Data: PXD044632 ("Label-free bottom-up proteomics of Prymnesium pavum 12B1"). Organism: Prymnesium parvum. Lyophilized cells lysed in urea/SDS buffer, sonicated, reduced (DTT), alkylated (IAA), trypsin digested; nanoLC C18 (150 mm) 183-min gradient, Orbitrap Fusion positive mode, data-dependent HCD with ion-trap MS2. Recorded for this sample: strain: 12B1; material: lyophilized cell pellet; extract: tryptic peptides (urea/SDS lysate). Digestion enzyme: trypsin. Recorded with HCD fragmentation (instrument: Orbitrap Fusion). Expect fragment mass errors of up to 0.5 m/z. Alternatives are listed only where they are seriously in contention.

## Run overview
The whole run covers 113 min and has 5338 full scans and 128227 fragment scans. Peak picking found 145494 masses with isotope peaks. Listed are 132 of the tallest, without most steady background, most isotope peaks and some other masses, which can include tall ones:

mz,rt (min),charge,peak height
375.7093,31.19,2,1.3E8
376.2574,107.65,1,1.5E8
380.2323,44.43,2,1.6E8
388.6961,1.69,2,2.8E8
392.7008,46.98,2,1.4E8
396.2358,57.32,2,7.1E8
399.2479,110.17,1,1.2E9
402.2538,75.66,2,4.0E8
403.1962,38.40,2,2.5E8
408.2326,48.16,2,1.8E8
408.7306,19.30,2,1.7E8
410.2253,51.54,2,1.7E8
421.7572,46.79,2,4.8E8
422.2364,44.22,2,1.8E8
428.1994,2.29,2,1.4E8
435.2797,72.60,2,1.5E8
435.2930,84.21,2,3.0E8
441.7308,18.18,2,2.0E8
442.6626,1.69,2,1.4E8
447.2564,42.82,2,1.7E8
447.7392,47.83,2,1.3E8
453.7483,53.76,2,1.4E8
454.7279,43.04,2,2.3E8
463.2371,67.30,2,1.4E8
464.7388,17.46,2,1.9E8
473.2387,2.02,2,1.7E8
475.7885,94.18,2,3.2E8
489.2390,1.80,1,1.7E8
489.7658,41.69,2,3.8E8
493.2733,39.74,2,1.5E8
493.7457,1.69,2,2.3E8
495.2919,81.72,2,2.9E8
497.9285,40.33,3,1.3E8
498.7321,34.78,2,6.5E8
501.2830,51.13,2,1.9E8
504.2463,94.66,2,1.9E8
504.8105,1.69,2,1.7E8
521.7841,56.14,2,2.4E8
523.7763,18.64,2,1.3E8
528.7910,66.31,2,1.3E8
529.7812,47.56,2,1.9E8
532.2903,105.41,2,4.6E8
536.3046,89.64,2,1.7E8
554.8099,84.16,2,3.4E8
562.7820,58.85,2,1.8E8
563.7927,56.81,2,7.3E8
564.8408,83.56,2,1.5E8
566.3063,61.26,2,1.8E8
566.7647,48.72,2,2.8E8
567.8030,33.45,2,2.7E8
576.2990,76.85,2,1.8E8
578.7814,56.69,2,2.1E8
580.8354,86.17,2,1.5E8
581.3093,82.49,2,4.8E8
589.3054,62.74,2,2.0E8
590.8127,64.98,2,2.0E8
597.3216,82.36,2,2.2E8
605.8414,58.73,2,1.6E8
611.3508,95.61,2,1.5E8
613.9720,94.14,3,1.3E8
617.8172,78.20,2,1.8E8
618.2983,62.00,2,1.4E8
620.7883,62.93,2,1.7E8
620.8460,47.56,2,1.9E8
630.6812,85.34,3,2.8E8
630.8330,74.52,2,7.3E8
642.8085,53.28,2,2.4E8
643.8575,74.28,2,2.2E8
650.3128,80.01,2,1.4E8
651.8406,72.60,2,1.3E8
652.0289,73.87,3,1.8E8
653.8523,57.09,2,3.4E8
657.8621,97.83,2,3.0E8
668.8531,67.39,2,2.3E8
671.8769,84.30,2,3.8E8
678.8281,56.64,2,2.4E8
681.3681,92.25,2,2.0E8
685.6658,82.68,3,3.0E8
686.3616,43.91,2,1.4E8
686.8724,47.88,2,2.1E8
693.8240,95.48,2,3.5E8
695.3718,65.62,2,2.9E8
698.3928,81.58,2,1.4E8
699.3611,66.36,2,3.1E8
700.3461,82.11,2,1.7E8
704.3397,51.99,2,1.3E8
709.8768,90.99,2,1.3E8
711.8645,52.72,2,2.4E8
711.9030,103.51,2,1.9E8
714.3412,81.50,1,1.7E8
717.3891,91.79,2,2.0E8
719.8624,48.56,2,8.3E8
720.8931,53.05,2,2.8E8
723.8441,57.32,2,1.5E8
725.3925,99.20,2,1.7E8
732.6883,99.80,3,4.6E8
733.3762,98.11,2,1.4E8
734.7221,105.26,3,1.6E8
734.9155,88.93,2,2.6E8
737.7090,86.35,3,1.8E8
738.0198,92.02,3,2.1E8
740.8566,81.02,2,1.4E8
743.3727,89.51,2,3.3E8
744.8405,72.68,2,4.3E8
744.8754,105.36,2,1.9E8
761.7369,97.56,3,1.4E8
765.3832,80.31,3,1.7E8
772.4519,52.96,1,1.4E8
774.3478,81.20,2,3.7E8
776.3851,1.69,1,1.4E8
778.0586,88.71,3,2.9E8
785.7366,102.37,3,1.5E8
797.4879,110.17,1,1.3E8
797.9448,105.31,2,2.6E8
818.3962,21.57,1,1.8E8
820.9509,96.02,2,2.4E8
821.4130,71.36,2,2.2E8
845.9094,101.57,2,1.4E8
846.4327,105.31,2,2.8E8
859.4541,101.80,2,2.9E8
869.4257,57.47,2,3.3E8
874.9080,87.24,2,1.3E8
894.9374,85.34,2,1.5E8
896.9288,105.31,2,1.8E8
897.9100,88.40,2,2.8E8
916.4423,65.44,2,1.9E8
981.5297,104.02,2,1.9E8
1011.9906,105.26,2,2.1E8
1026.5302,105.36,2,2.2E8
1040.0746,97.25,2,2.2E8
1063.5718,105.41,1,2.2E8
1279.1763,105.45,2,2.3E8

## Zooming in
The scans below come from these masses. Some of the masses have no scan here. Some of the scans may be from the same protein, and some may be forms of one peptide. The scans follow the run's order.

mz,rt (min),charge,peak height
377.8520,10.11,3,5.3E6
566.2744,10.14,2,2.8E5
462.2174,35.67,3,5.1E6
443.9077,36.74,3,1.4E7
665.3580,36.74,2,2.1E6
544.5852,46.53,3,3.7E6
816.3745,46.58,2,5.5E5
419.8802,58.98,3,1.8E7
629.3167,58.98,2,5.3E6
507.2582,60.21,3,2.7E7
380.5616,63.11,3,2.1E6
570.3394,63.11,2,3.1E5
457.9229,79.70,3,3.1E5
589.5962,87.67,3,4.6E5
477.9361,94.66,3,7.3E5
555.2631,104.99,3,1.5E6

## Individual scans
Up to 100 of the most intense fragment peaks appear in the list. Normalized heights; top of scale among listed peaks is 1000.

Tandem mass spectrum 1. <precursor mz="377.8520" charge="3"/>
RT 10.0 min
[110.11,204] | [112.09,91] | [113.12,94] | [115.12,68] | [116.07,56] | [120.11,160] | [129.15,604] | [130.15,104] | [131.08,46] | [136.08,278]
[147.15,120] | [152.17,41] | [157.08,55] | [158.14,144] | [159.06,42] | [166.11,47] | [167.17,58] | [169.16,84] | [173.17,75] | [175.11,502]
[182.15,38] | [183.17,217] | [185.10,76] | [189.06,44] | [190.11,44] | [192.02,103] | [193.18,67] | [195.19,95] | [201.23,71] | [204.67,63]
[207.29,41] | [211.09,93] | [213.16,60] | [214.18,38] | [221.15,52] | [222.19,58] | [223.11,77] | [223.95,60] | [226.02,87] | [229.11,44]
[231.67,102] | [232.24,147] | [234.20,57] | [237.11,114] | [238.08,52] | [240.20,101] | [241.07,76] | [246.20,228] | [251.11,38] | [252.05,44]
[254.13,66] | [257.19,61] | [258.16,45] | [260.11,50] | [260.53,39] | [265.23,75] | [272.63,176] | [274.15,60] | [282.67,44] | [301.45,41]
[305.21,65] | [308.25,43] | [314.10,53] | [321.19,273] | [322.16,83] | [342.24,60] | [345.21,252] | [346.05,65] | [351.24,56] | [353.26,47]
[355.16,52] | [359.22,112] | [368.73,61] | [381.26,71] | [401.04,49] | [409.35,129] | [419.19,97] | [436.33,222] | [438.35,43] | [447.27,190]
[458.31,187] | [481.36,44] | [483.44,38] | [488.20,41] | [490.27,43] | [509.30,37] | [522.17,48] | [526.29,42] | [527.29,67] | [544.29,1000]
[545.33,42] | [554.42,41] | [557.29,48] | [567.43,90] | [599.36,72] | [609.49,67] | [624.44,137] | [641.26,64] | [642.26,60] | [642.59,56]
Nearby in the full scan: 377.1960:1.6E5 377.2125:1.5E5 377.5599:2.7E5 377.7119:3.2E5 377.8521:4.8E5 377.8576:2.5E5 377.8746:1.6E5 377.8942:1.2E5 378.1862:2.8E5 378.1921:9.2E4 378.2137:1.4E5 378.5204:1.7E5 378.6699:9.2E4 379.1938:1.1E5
Peaks accounted for:
imm. H: 110.11
imm. F: 120.11
b2(2+): 129.15
y1-17: 158.14
y1: 175.11
b2-17: 240.20
b2: 257.19
y3: 436.33
y4: 567.43
y5: 624.44
Possible sequences:
1) QKNHGMNFR, 99%
From: Ribulose bisphosphate carboxylase large chain (rbcL, Q9GFX2)

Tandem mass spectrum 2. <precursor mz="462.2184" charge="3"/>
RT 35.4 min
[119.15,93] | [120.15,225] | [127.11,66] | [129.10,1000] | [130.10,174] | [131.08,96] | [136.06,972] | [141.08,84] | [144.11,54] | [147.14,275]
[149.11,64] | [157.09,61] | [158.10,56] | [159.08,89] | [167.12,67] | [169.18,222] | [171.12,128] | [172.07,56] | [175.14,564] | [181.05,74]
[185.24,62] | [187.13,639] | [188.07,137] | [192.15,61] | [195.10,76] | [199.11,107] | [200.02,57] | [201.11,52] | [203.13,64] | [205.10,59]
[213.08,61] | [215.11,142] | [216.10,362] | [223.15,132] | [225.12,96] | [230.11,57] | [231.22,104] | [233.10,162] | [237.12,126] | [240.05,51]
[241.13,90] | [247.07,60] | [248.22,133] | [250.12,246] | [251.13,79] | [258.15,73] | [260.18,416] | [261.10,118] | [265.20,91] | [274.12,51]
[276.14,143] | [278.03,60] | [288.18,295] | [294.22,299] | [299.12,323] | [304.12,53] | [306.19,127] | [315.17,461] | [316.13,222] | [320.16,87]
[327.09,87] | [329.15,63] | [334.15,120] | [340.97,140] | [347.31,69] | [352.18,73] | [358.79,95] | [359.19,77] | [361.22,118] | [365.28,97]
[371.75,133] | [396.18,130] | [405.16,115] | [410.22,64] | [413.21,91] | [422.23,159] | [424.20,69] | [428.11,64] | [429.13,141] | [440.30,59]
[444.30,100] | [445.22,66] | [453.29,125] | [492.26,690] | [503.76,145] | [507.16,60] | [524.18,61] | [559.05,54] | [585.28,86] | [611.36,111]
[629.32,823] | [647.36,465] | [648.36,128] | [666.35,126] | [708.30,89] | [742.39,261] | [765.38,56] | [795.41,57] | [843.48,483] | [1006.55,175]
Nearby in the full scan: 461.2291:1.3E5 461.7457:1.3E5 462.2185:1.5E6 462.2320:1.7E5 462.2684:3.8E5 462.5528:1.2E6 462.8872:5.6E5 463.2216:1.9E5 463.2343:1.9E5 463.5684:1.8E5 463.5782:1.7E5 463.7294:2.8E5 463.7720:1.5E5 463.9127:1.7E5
Peaks accounted for:
imm. Y: 136.06
y1-18: 157.09
y1: 175.14
b2-17: 199.11
y3(2+): 203.13
b2: 216.10
y2: 304.12
y5(2+): 315.17
b3-18: 361.22
y6(2+): 371.75
y3: 405.16
y7(2+): 422.23
y4: 492.26
y8(2+): 503.76
b4-18: 524.18
y9(2+): 585.28
y5-18: 611.36
y5: 629.32
y6: 742.39
y7: 843.48
y8: 1006.55
Possible sequences:
1) TNYYTIHSTER, 99%
From: U-box domain-containing protein (AB1Y20_011561, A0AB34IGV7)

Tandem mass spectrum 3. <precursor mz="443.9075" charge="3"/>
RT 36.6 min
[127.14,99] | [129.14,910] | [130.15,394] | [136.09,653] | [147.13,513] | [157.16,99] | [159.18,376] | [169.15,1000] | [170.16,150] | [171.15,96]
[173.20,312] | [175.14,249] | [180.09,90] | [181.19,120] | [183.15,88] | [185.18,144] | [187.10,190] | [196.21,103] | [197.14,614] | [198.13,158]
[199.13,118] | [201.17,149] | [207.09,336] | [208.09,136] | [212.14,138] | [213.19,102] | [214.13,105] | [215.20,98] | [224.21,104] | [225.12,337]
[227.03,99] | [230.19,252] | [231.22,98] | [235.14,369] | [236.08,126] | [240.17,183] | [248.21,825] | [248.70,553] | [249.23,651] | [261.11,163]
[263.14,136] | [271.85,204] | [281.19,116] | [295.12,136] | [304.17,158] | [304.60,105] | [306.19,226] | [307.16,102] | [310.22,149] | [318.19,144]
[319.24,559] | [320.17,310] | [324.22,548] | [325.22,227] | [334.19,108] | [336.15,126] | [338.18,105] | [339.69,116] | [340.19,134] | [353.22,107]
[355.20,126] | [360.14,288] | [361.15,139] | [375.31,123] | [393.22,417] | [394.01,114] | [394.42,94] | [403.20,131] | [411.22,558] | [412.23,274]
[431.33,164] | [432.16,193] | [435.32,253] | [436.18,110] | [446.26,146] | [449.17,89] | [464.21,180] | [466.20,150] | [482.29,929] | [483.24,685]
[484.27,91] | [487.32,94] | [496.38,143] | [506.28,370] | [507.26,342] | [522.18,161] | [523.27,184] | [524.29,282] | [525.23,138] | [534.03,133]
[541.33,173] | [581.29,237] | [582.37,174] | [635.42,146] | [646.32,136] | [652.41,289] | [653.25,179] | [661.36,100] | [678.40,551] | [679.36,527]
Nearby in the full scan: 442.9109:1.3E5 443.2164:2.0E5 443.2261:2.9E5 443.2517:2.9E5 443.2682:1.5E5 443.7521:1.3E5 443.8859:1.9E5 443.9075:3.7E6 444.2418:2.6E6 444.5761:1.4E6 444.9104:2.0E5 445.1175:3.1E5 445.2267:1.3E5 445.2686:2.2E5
Peaks accounted for:
y1-18: 129.14
imm. Y: 136.09
y1: 147.13
a2: 159.18
b2-18: 169.15
b2: 187.10
y2-18: 230.19
y2: 248.21
b3-18: 306.19
y3: 319.24
b3: 324.22
y6(2+): 339.69
b7(2+): 375.31
b4-18: 393.22
b4: 411.22
y4: 482.29
b9(2+) or b5-18: 506.28
b5: 524.29
y5: 581.29
b6: 652.41
y6: 678.40
Possible sequences:
1) SVHSLQPVYATK, 99%
From: Amine oxidase (AB1Y20_022951, A0AB34JET0)

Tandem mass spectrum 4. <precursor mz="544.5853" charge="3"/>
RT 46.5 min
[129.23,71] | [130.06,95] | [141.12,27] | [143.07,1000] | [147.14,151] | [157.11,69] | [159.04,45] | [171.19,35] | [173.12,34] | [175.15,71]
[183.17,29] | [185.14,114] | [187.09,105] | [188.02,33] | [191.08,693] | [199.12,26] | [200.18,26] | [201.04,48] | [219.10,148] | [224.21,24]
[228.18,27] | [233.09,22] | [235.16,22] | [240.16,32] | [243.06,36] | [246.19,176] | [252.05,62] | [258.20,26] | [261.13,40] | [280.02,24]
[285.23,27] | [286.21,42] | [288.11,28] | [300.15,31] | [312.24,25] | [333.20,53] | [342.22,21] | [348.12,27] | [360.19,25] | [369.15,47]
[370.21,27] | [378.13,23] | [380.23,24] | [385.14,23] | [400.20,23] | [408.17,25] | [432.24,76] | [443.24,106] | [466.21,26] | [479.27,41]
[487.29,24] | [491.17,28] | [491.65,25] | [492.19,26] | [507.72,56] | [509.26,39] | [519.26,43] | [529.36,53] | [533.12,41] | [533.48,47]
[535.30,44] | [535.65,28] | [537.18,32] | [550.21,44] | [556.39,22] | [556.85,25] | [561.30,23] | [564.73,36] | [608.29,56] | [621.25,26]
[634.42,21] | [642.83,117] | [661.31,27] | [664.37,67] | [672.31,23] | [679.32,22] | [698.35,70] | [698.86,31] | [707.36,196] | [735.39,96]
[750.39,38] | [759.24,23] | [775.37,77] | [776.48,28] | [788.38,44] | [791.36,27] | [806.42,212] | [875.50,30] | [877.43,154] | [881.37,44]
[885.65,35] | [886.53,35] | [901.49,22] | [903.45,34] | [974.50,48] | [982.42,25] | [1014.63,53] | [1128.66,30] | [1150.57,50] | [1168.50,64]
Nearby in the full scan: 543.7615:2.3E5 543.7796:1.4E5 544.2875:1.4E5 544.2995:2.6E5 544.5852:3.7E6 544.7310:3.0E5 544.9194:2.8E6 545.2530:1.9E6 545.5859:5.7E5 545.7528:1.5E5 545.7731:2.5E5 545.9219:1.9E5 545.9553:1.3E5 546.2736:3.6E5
Peaks accounted for:
y1-17: 130.06
y1: 147.14
a2: 191.08
b2-18: 201.04
b2: 219.10
y2-18: 228.18
y2: 246.19
b3: 348.12
y4: 432.24
y10(2+): 507.72
b11(2+): 550.21
y13(2+): 642.83
y6: 664.37
y14(2+): 707.36
y7: 735.39
y8: 806.42
y9: 877.43
Possible sequences:
1) SMEGVNHAAAMTGEVK, 99%
From: Ribulose bisphosphate carboxylase large chain (rbcL, Q9GFX2)

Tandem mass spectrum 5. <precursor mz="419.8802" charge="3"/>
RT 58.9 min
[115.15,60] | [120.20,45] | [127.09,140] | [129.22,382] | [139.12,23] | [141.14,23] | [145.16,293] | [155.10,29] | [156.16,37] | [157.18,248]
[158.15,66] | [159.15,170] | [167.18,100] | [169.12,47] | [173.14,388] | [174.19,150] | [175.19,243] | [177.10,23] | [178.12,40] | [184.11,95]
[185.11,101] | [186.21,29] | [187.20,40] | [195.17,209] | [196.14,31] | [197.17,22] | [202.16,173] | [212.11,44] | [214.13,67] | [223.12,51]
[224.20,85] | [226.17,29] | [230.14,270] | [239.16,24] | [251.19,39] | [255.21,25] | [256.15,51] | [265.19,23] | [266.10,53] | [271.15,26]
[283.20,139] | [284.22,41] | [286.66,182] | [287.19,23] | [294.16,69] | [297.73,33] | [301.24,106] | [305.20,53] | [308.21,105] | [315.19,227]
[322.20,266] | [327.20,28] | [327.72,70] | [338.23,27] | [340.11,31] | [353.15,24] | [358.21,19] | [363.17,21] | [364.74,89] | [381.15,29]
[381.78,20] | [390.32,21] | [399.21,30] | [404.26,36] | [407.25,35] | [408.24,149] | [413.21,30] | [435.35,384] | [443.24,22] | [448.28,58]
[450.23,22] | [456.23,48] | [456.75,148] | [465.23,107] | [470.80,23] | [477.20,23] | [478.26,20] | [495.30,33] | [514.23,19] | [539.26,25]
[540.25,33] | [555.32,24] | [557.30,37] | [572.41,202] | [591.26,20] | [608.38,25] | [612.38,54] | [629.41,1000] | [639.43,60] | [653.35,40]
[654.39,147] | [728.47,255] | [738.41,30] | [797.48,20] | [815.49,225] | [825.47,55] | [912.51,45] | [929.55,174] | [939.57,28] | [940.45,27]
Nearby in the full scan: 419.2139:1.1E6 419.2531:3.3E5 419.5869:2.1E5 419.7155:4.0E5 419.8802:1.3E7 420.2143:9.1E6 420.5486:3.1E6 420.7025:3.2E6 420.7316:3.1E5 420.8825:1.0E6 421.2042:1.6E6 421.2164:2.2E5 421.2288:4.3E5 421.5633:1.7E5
Peaks accounted for:
imm. F: 120.20
a2: 145.16
b2-18: 155.10
y1-18: 157.18
b2: 173.14
y1: 175.19
a3: 202.16
b3-18: 212.11
b3: 230.14
y4(2+): 286.66
a4: 301.24
b7(2+) or y5(2+): 315.19
y2: 322.20
y6(2+): 364.74
y7(2+): 408.24
y3: 435.35
b5: 443.24
y8(2+): 465.23
y4-17: 555.32
y4: 572.41
y5: 629.41
y6: 728.47
y7: 815.49
y8: 929.55
Possible sequences:
1) DGGVNSVGHIFR, 99%
From: Amine oxidase (AB1Y20_022951, A0AB34JET0)

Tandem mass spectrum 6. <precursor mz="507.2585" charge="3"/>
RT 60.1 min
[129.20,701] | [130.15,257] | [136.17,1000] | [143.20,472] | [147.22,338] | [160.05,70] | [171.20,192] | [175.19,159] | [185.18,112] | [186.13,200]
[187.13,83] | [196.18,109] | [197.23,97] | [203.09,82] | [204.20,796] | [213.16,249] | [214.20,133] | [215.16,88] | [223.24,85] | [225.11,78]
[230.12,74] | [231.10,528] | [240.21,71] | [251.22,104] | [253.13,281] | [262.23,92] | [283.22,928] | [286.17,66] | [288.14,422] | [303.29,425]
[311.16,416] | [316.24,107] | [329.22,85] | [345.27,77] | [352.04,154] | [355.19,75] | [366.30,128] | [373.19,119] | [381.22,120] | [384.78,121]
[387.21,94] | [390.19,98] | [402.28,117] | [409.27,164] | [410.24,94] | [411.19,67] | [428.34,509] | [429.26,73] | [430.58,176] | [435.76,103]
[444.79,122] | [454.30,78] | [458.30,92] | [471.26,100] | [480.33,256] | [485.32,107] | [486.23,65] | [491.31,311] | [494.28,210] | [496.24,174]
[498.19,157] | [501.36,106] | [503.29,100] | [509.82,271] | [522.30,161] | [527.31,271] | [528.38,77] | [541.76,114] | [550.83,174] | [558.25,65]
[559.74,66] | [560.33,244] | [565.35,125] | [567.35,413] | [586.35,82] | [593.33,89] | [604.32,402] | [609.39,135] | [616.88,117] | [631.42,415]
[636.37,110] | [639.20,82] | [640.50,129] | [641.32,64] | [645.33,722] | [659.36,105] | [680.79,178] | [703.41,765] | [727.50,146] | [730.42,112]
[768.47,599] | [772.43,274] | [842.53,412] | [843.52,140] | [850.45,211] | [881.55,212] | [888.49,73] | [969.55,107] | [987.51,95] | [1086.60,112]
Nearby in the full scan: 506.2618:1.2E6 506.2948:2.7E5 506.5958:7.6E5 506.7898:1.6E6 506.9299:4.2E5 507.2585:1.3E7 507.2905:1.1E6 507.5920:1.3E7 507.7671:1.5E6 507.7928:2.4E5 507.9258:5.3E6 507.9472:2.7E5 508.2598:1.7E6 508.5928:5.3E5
Peaks accounted for:
y1-18: 129.20
y1: 147.22
b1: 160.05
y2-18: 186.13
a2: 203.09
y2: 204.20
b2: 231.10
y3-17: 286.17
b3: 288.14
y3: 303.29
y7(2+): 316.24
y8(2+): 384.78
b4: 387.21
y4: 402.28
y14(3+): 454.30
y5-18: 485.32
y5: 503.29
b11-18(2+): 550.83
y11-18(2+): 558.25
b11(2+): 559.74
y6: 560.33
y11(2+): 567.35
b12(2+): 609.39
y12(2+): 616.88
y7: 631.42
b6: 639.20
y13(2+): 645.33
y8: 768.47
y9: 881.55
Possible sequences:
1) (fo)-MAGVDHIHAGTVVGK, 80%
2) none of these, 20%
From: Ribulose bisphosphate carboxylase large chain (rbcL, Q9GFX2), if the peptide is right

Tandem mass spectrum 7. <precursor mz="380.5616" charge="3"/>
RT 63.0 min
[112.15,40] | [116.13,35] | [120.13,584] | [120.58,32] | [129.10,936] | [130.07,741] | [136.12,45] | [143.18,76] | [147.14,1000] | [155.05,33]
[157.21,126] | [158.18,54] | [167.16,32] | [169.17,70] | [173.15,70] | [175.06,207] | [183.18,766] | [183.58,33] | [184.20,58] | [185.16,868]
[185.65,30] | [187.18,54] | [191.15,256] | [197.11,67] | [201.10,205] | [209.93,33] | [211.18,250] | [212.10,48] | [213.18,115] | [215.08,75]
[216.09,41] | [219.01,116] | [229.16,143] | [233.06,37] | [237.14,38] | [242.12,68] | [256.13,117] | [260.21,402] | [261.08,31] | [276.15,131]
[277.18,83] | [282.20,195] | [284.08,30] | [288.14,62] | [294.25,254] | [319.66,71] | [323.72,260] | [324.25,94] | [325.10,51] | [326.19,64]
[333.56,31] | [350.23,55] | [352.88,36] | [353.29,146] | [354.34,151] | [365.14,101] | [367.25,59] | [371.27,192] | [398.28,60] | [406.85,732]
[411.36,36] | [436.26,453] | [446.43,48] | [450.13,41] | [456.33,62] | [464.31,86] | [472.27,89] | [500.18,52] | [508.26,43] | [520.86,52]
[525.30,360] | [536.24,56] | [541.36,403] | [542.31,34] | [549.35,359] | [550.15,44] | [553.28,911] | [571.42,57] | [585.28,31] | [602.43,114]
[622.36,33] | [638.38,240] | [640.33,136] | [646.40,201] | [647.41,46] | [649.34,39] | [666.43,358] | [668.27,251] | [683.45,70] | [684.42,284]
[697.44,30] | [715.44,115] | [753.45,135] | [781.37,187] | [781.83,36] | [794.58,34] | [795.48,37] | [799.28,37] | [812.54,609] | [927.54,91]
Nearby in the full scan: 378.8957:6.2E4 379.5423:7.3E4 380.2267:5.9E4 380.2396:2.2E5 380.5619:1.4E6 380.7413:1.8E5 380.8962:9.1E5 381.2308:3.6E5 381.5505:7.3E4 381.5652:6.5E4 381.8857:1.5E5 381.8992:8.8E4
Peaks accounted for:
y1-18: 129.10
y1: 147.14
a2: 185.16
b2: 213.18
y2: 260.21
y3-18: 371.27
y7(2+): 406.85
y4: 446.43
y8(2+): 464.31
y9(2+): 520.86
y5: 602.43
y6: 715.44
y7: 812.54
y8: 927.54
Possible sequences:
1) VLDPLRGELK, 99%
From: U-box domain-containing protein (AB1Y20_011561, A0AB34IGV7)

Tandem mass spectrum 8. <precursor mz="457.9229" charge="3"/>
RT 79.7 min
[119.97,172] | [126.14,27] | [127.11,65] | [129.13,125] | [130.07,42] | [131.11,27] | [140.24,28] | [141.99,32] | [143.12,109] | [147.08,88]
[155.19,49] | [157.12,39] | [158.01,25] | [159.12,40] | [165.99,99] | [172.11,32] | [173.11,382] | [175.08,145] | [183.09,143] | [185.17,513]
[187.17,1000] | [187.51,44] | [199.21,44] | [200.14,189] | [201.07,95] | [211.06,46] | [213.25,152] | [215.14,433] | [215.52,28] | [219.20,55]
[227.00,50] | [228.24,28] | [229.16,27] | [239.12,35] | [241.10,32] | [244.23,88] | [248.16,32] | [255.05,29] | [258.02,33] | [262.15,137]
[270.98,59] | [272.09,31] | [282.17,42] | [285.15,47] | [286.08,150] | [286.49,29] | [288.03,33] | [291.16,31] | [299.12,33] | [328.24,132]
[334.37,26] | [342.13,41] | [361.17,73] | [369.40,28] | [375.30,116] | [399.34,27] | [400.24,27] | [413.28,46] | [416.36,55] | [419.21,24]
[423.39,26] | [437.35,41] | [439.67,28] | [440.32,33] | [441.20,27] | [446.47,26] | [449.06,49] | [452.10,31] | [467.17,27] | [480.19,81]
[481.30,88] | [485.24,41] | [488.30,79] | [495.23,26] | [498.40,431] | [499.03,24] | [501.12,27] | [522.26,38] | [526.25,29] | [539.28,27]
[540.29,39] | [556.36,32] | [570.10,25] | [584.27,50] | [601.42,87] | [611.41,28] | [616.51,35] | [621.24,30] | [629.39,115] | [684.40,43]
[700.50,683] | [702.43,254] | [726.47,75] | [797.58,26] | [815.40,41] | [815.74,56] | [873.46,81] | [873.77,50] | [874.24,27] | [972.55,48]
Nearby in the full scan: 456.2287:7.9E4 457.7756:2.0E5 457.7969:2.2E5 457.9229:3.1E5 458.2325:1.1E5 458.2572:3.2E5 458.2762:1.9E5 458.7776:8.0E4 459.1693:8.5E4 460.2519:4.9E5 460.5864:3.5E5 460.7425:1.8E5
Peaks accounted for:
imm. F: 119.97
y1-18: 129.13
y1: 147.08
b2-17: 183.09
b2: 200.14
b3: 299.12
y3: 361.17
b4: 400.24
y4-18: 480.19
b5-18 or y4-17: 481.30
y4: 498.40
y5: 611.41
b6-17: 629.39
y6: 726.47
y7: 873.46
y8: 972.55
Possible sequences:
1) AQVTVFDLHTLK, 99%
From: EML-like second beta-propeller domain-containing protein (AB1Y20_022749, A0AB34JKH3)

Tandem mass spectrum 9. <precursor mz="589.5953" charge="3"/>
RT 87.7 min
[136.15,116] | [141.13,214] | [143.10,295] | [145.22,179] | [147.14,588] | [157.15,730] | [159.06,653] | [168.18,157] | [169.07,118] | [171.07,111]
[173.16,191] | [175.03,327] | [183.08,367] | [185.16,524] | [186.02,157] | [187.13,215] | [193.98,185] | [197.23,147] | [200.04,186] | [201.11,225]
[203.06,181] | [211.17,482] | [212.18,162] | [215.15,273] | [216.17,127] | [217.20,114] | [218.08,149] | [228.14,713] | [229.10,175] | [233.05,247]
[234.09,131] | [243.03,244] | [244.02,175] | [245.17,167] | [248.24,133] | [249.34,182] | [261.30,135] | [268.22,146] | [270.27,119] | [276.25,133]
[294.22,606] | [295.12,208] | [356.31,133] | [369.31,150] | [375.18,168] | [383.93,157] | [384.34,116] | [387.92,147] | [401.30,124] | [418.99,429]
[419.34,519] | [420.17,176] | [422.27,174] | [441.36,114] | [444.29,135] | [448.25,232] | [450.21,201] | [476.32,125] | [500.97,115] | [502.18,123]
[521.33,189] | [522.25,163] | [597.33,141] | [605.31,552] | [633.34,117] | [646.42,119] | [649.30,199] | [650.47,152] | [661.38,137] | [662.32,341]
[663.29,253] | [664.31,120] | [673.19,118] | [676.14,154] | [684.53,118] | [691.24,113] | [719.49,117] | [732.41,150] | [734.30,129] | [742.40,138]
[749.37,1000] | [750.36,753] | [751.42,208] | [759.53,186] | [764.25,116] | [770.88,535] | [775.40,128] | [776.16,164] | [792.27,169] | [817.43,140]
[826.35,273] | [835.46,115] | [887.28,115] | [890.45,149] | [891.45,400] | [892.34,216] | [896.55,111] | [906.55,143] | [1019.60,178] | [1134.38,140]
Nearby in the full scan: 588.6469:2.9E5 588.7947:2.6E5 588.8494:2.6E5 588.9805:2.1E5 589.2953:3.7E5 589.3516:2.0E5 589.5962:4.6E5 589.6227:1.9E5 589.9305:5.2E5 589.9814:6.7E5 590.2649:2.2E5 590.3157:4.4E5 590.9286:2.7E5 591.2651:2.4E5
Peaks accounted for: nothing assigned
Possible sequences: unassigned

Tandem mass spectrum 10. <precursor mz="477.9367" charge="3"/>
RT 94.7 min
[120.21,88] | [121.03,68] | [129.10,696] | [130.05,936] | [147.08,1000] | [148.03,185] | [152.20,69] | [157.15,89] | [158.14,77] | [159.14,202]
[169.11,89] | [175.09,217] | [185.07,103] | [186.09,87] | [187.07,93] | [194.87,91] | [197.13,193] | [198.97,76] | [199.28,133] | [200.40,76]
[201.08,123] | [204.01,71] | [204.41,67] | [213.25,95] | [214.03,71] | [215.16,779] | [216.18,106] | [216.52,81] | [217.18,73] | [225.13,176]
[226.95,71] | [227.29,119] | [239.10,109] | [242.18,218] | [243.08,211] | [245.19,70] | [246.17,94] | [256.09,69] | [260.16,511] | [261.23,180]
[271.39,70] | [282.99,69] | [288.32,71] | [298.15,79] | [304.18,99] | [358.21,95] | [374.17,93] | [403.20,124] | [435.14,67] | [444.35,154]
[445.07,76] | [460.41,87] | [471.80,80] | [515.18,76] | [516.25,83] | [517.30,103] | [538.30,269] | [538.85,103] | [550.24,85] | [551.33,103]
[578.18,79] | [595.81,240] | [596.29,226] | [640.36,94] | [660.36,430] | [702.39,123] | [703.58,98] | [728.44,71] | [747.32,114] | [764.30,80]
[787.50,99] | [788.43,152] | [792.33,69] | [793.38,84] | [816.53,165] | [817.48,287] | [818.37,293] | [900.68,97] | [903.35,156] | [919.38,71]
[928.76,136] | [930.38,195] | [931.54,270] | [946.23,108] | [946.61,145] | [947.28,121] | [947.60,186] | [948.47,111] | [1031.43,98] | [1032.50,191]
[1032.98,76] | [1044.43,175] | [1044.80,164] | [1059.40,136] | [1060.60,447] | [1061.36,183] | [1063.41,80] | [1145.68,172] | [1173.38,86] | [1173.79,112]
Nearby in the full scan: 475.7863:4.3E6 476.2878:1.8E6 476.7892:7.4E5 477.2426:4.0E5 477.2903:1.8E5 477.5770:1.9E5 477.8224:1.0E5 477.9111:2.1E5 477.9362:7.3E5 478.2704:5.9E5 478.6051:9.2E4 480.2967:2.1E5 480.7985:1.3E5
Peaks accounted for:
imm. F: 120.21
y1-18: 129.10
y1-17: 130.05
y1: 147.08
a2: 215.16
b2-18: 225.13
y2-18: 242.18
y2: 260.16
b3: 358.21
y4: 444.35
b7(2+): 445.07
y6: 640.36
y11(2+): 660.36
y7: 787.50
b6: 792.33
b9: 1059.40
Possible sequences:
1) LEDMRFPVALLK, 99%
From: Ribulose bisphosphate carboxylase large chain (rbcL, Q9GFX2)

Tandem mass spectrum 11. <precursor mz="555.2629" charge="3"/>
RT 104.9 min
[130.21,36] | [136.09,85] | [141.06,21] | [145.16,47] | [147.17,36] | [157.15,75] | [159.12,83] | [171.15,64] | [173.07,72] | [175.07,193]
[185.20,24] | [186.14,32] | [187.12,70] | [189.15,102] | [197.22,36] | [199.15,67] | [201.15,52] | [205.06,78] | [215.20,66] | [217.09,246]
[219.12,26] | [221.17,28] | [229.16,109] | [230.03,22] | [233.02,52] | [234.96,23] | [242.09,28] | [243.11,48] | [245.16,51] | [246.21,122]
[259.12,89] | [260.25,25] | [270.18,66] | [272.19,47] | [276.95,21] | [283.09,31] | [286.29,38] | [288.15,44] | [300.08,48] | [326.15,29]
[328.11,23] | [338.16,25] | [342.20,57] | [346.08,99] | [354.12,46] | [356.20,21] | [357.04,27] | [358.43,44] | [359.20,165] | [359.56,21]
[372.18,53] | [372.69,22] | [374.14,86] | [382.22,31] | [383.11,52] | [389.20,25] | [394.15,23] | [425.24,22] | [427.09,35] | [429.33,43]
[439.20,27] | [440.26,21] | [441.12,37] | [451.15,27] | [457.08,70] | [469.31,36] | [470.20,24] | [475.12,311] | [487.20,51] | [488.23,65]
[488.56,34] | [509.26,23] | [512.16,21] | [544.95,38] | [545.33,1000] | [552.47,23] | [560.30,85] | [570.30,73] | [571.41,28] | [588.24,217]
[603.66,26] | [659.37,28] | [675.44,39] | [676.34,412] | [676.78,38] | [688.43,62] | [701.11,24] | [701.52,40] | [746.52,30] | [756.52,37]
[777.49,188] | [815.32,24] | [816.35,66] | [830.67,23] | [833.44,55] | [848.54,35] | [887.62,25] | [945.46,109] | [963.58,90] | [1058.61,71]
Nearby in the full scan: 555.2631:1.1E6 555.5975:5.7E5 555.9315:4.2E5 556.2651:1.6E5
Peaks accounted for:
y1-18: 157.15
y1: 175.07
a2: 189.15
b2: 217.09
y2-17: 229.16
y2: 246.21
b3-18: 328.11
b3: 346.08
y3: 359.20
y7(2+): 389.20
b4: 475.12
y4: 488.23
y5: 545.33
b10(2+) or a5: 560.30
b5: 588.24
y6: 676.34
y7: 777.49
b7: 816.35
y9-18: 945.46
y9: 963.58
Possible sequences:
1) TDEEIIDATMGELAR, 99%
From: Amine oxidase (AB1Y20_001059, A0AB34KAK0)

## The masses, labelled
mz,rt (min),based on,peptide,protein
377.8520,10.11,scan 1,QKNHGMNFR,rbcL
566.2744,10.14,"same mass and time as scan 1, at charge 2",QKNHGMNFR,rbcL
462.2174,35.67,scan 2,TNYYTIHSTER,U-box domain-containing protein (A0AB34IGV7)
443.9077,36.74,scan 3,SVHSLQPVYATK,Amine oxidase (A0AB34JET0)
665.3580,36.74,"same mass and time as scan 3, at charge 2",SVHSLQPVYATK,Amine oxidase (A0AB34JET0)
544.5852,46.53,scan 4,SMEGVNHAAAMTGEVK,rbcL
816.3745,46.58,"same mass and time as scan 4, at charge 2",SMEGVNHAAAMTGEVK,rbcL
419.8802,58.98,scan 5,DGGVNSVGHIFR,Amine oxidase (A0AB34JET0)
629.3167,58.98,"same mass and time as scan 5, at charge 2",DGGVNSVGHIFR,Amine oxidase (A0AB34JET0)
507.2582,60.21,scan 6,(fo)-MAGVDHIHAGTVVGK (uncertain),"rbcL, if the peptide is right"
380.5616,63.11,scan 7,VLDPLRGELK,U-box domain-containing protein (A0AB34IGV7)
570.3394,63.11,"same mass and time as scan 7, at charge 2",VLDPLRGELK,U-box domain-containing protein (A0AB34IGV7)
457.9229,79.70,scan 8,AQVTVFDLHTLK,EML-like second beta-propeller domain-containing protein (A0AB34JKH3)
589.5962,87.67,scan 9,unknown,-
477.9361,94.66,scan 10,LEDMRFPVALLK,rbcL
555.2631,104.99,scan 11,TDEEIIDATMGELAR,Amine oxidase (A0AB34KAK0)

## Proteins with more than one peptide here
- Scans 1, 4 and 10: 3 peptides of Ribulose bisphosphate carboxylase large chain (rbcL, Q9GFX2). These scans cover residues 110-121, 196-211 and 278-286 of its 459 residues. Scan 6 may belong here too.
- Scans 2 and 7: 2 peptides of U-box domain-containing protein (AB1Y20_011561, A0AB34IGV7). These scans cover residues 178-187 and 455-465 of its 867 residues.
- Scans 3 and 5: 2 peptides of Amine oxidase (AB1Y20_022951, A0AB34JET0). These scans cover residues 278-289 and 514-525 of its 719 residues.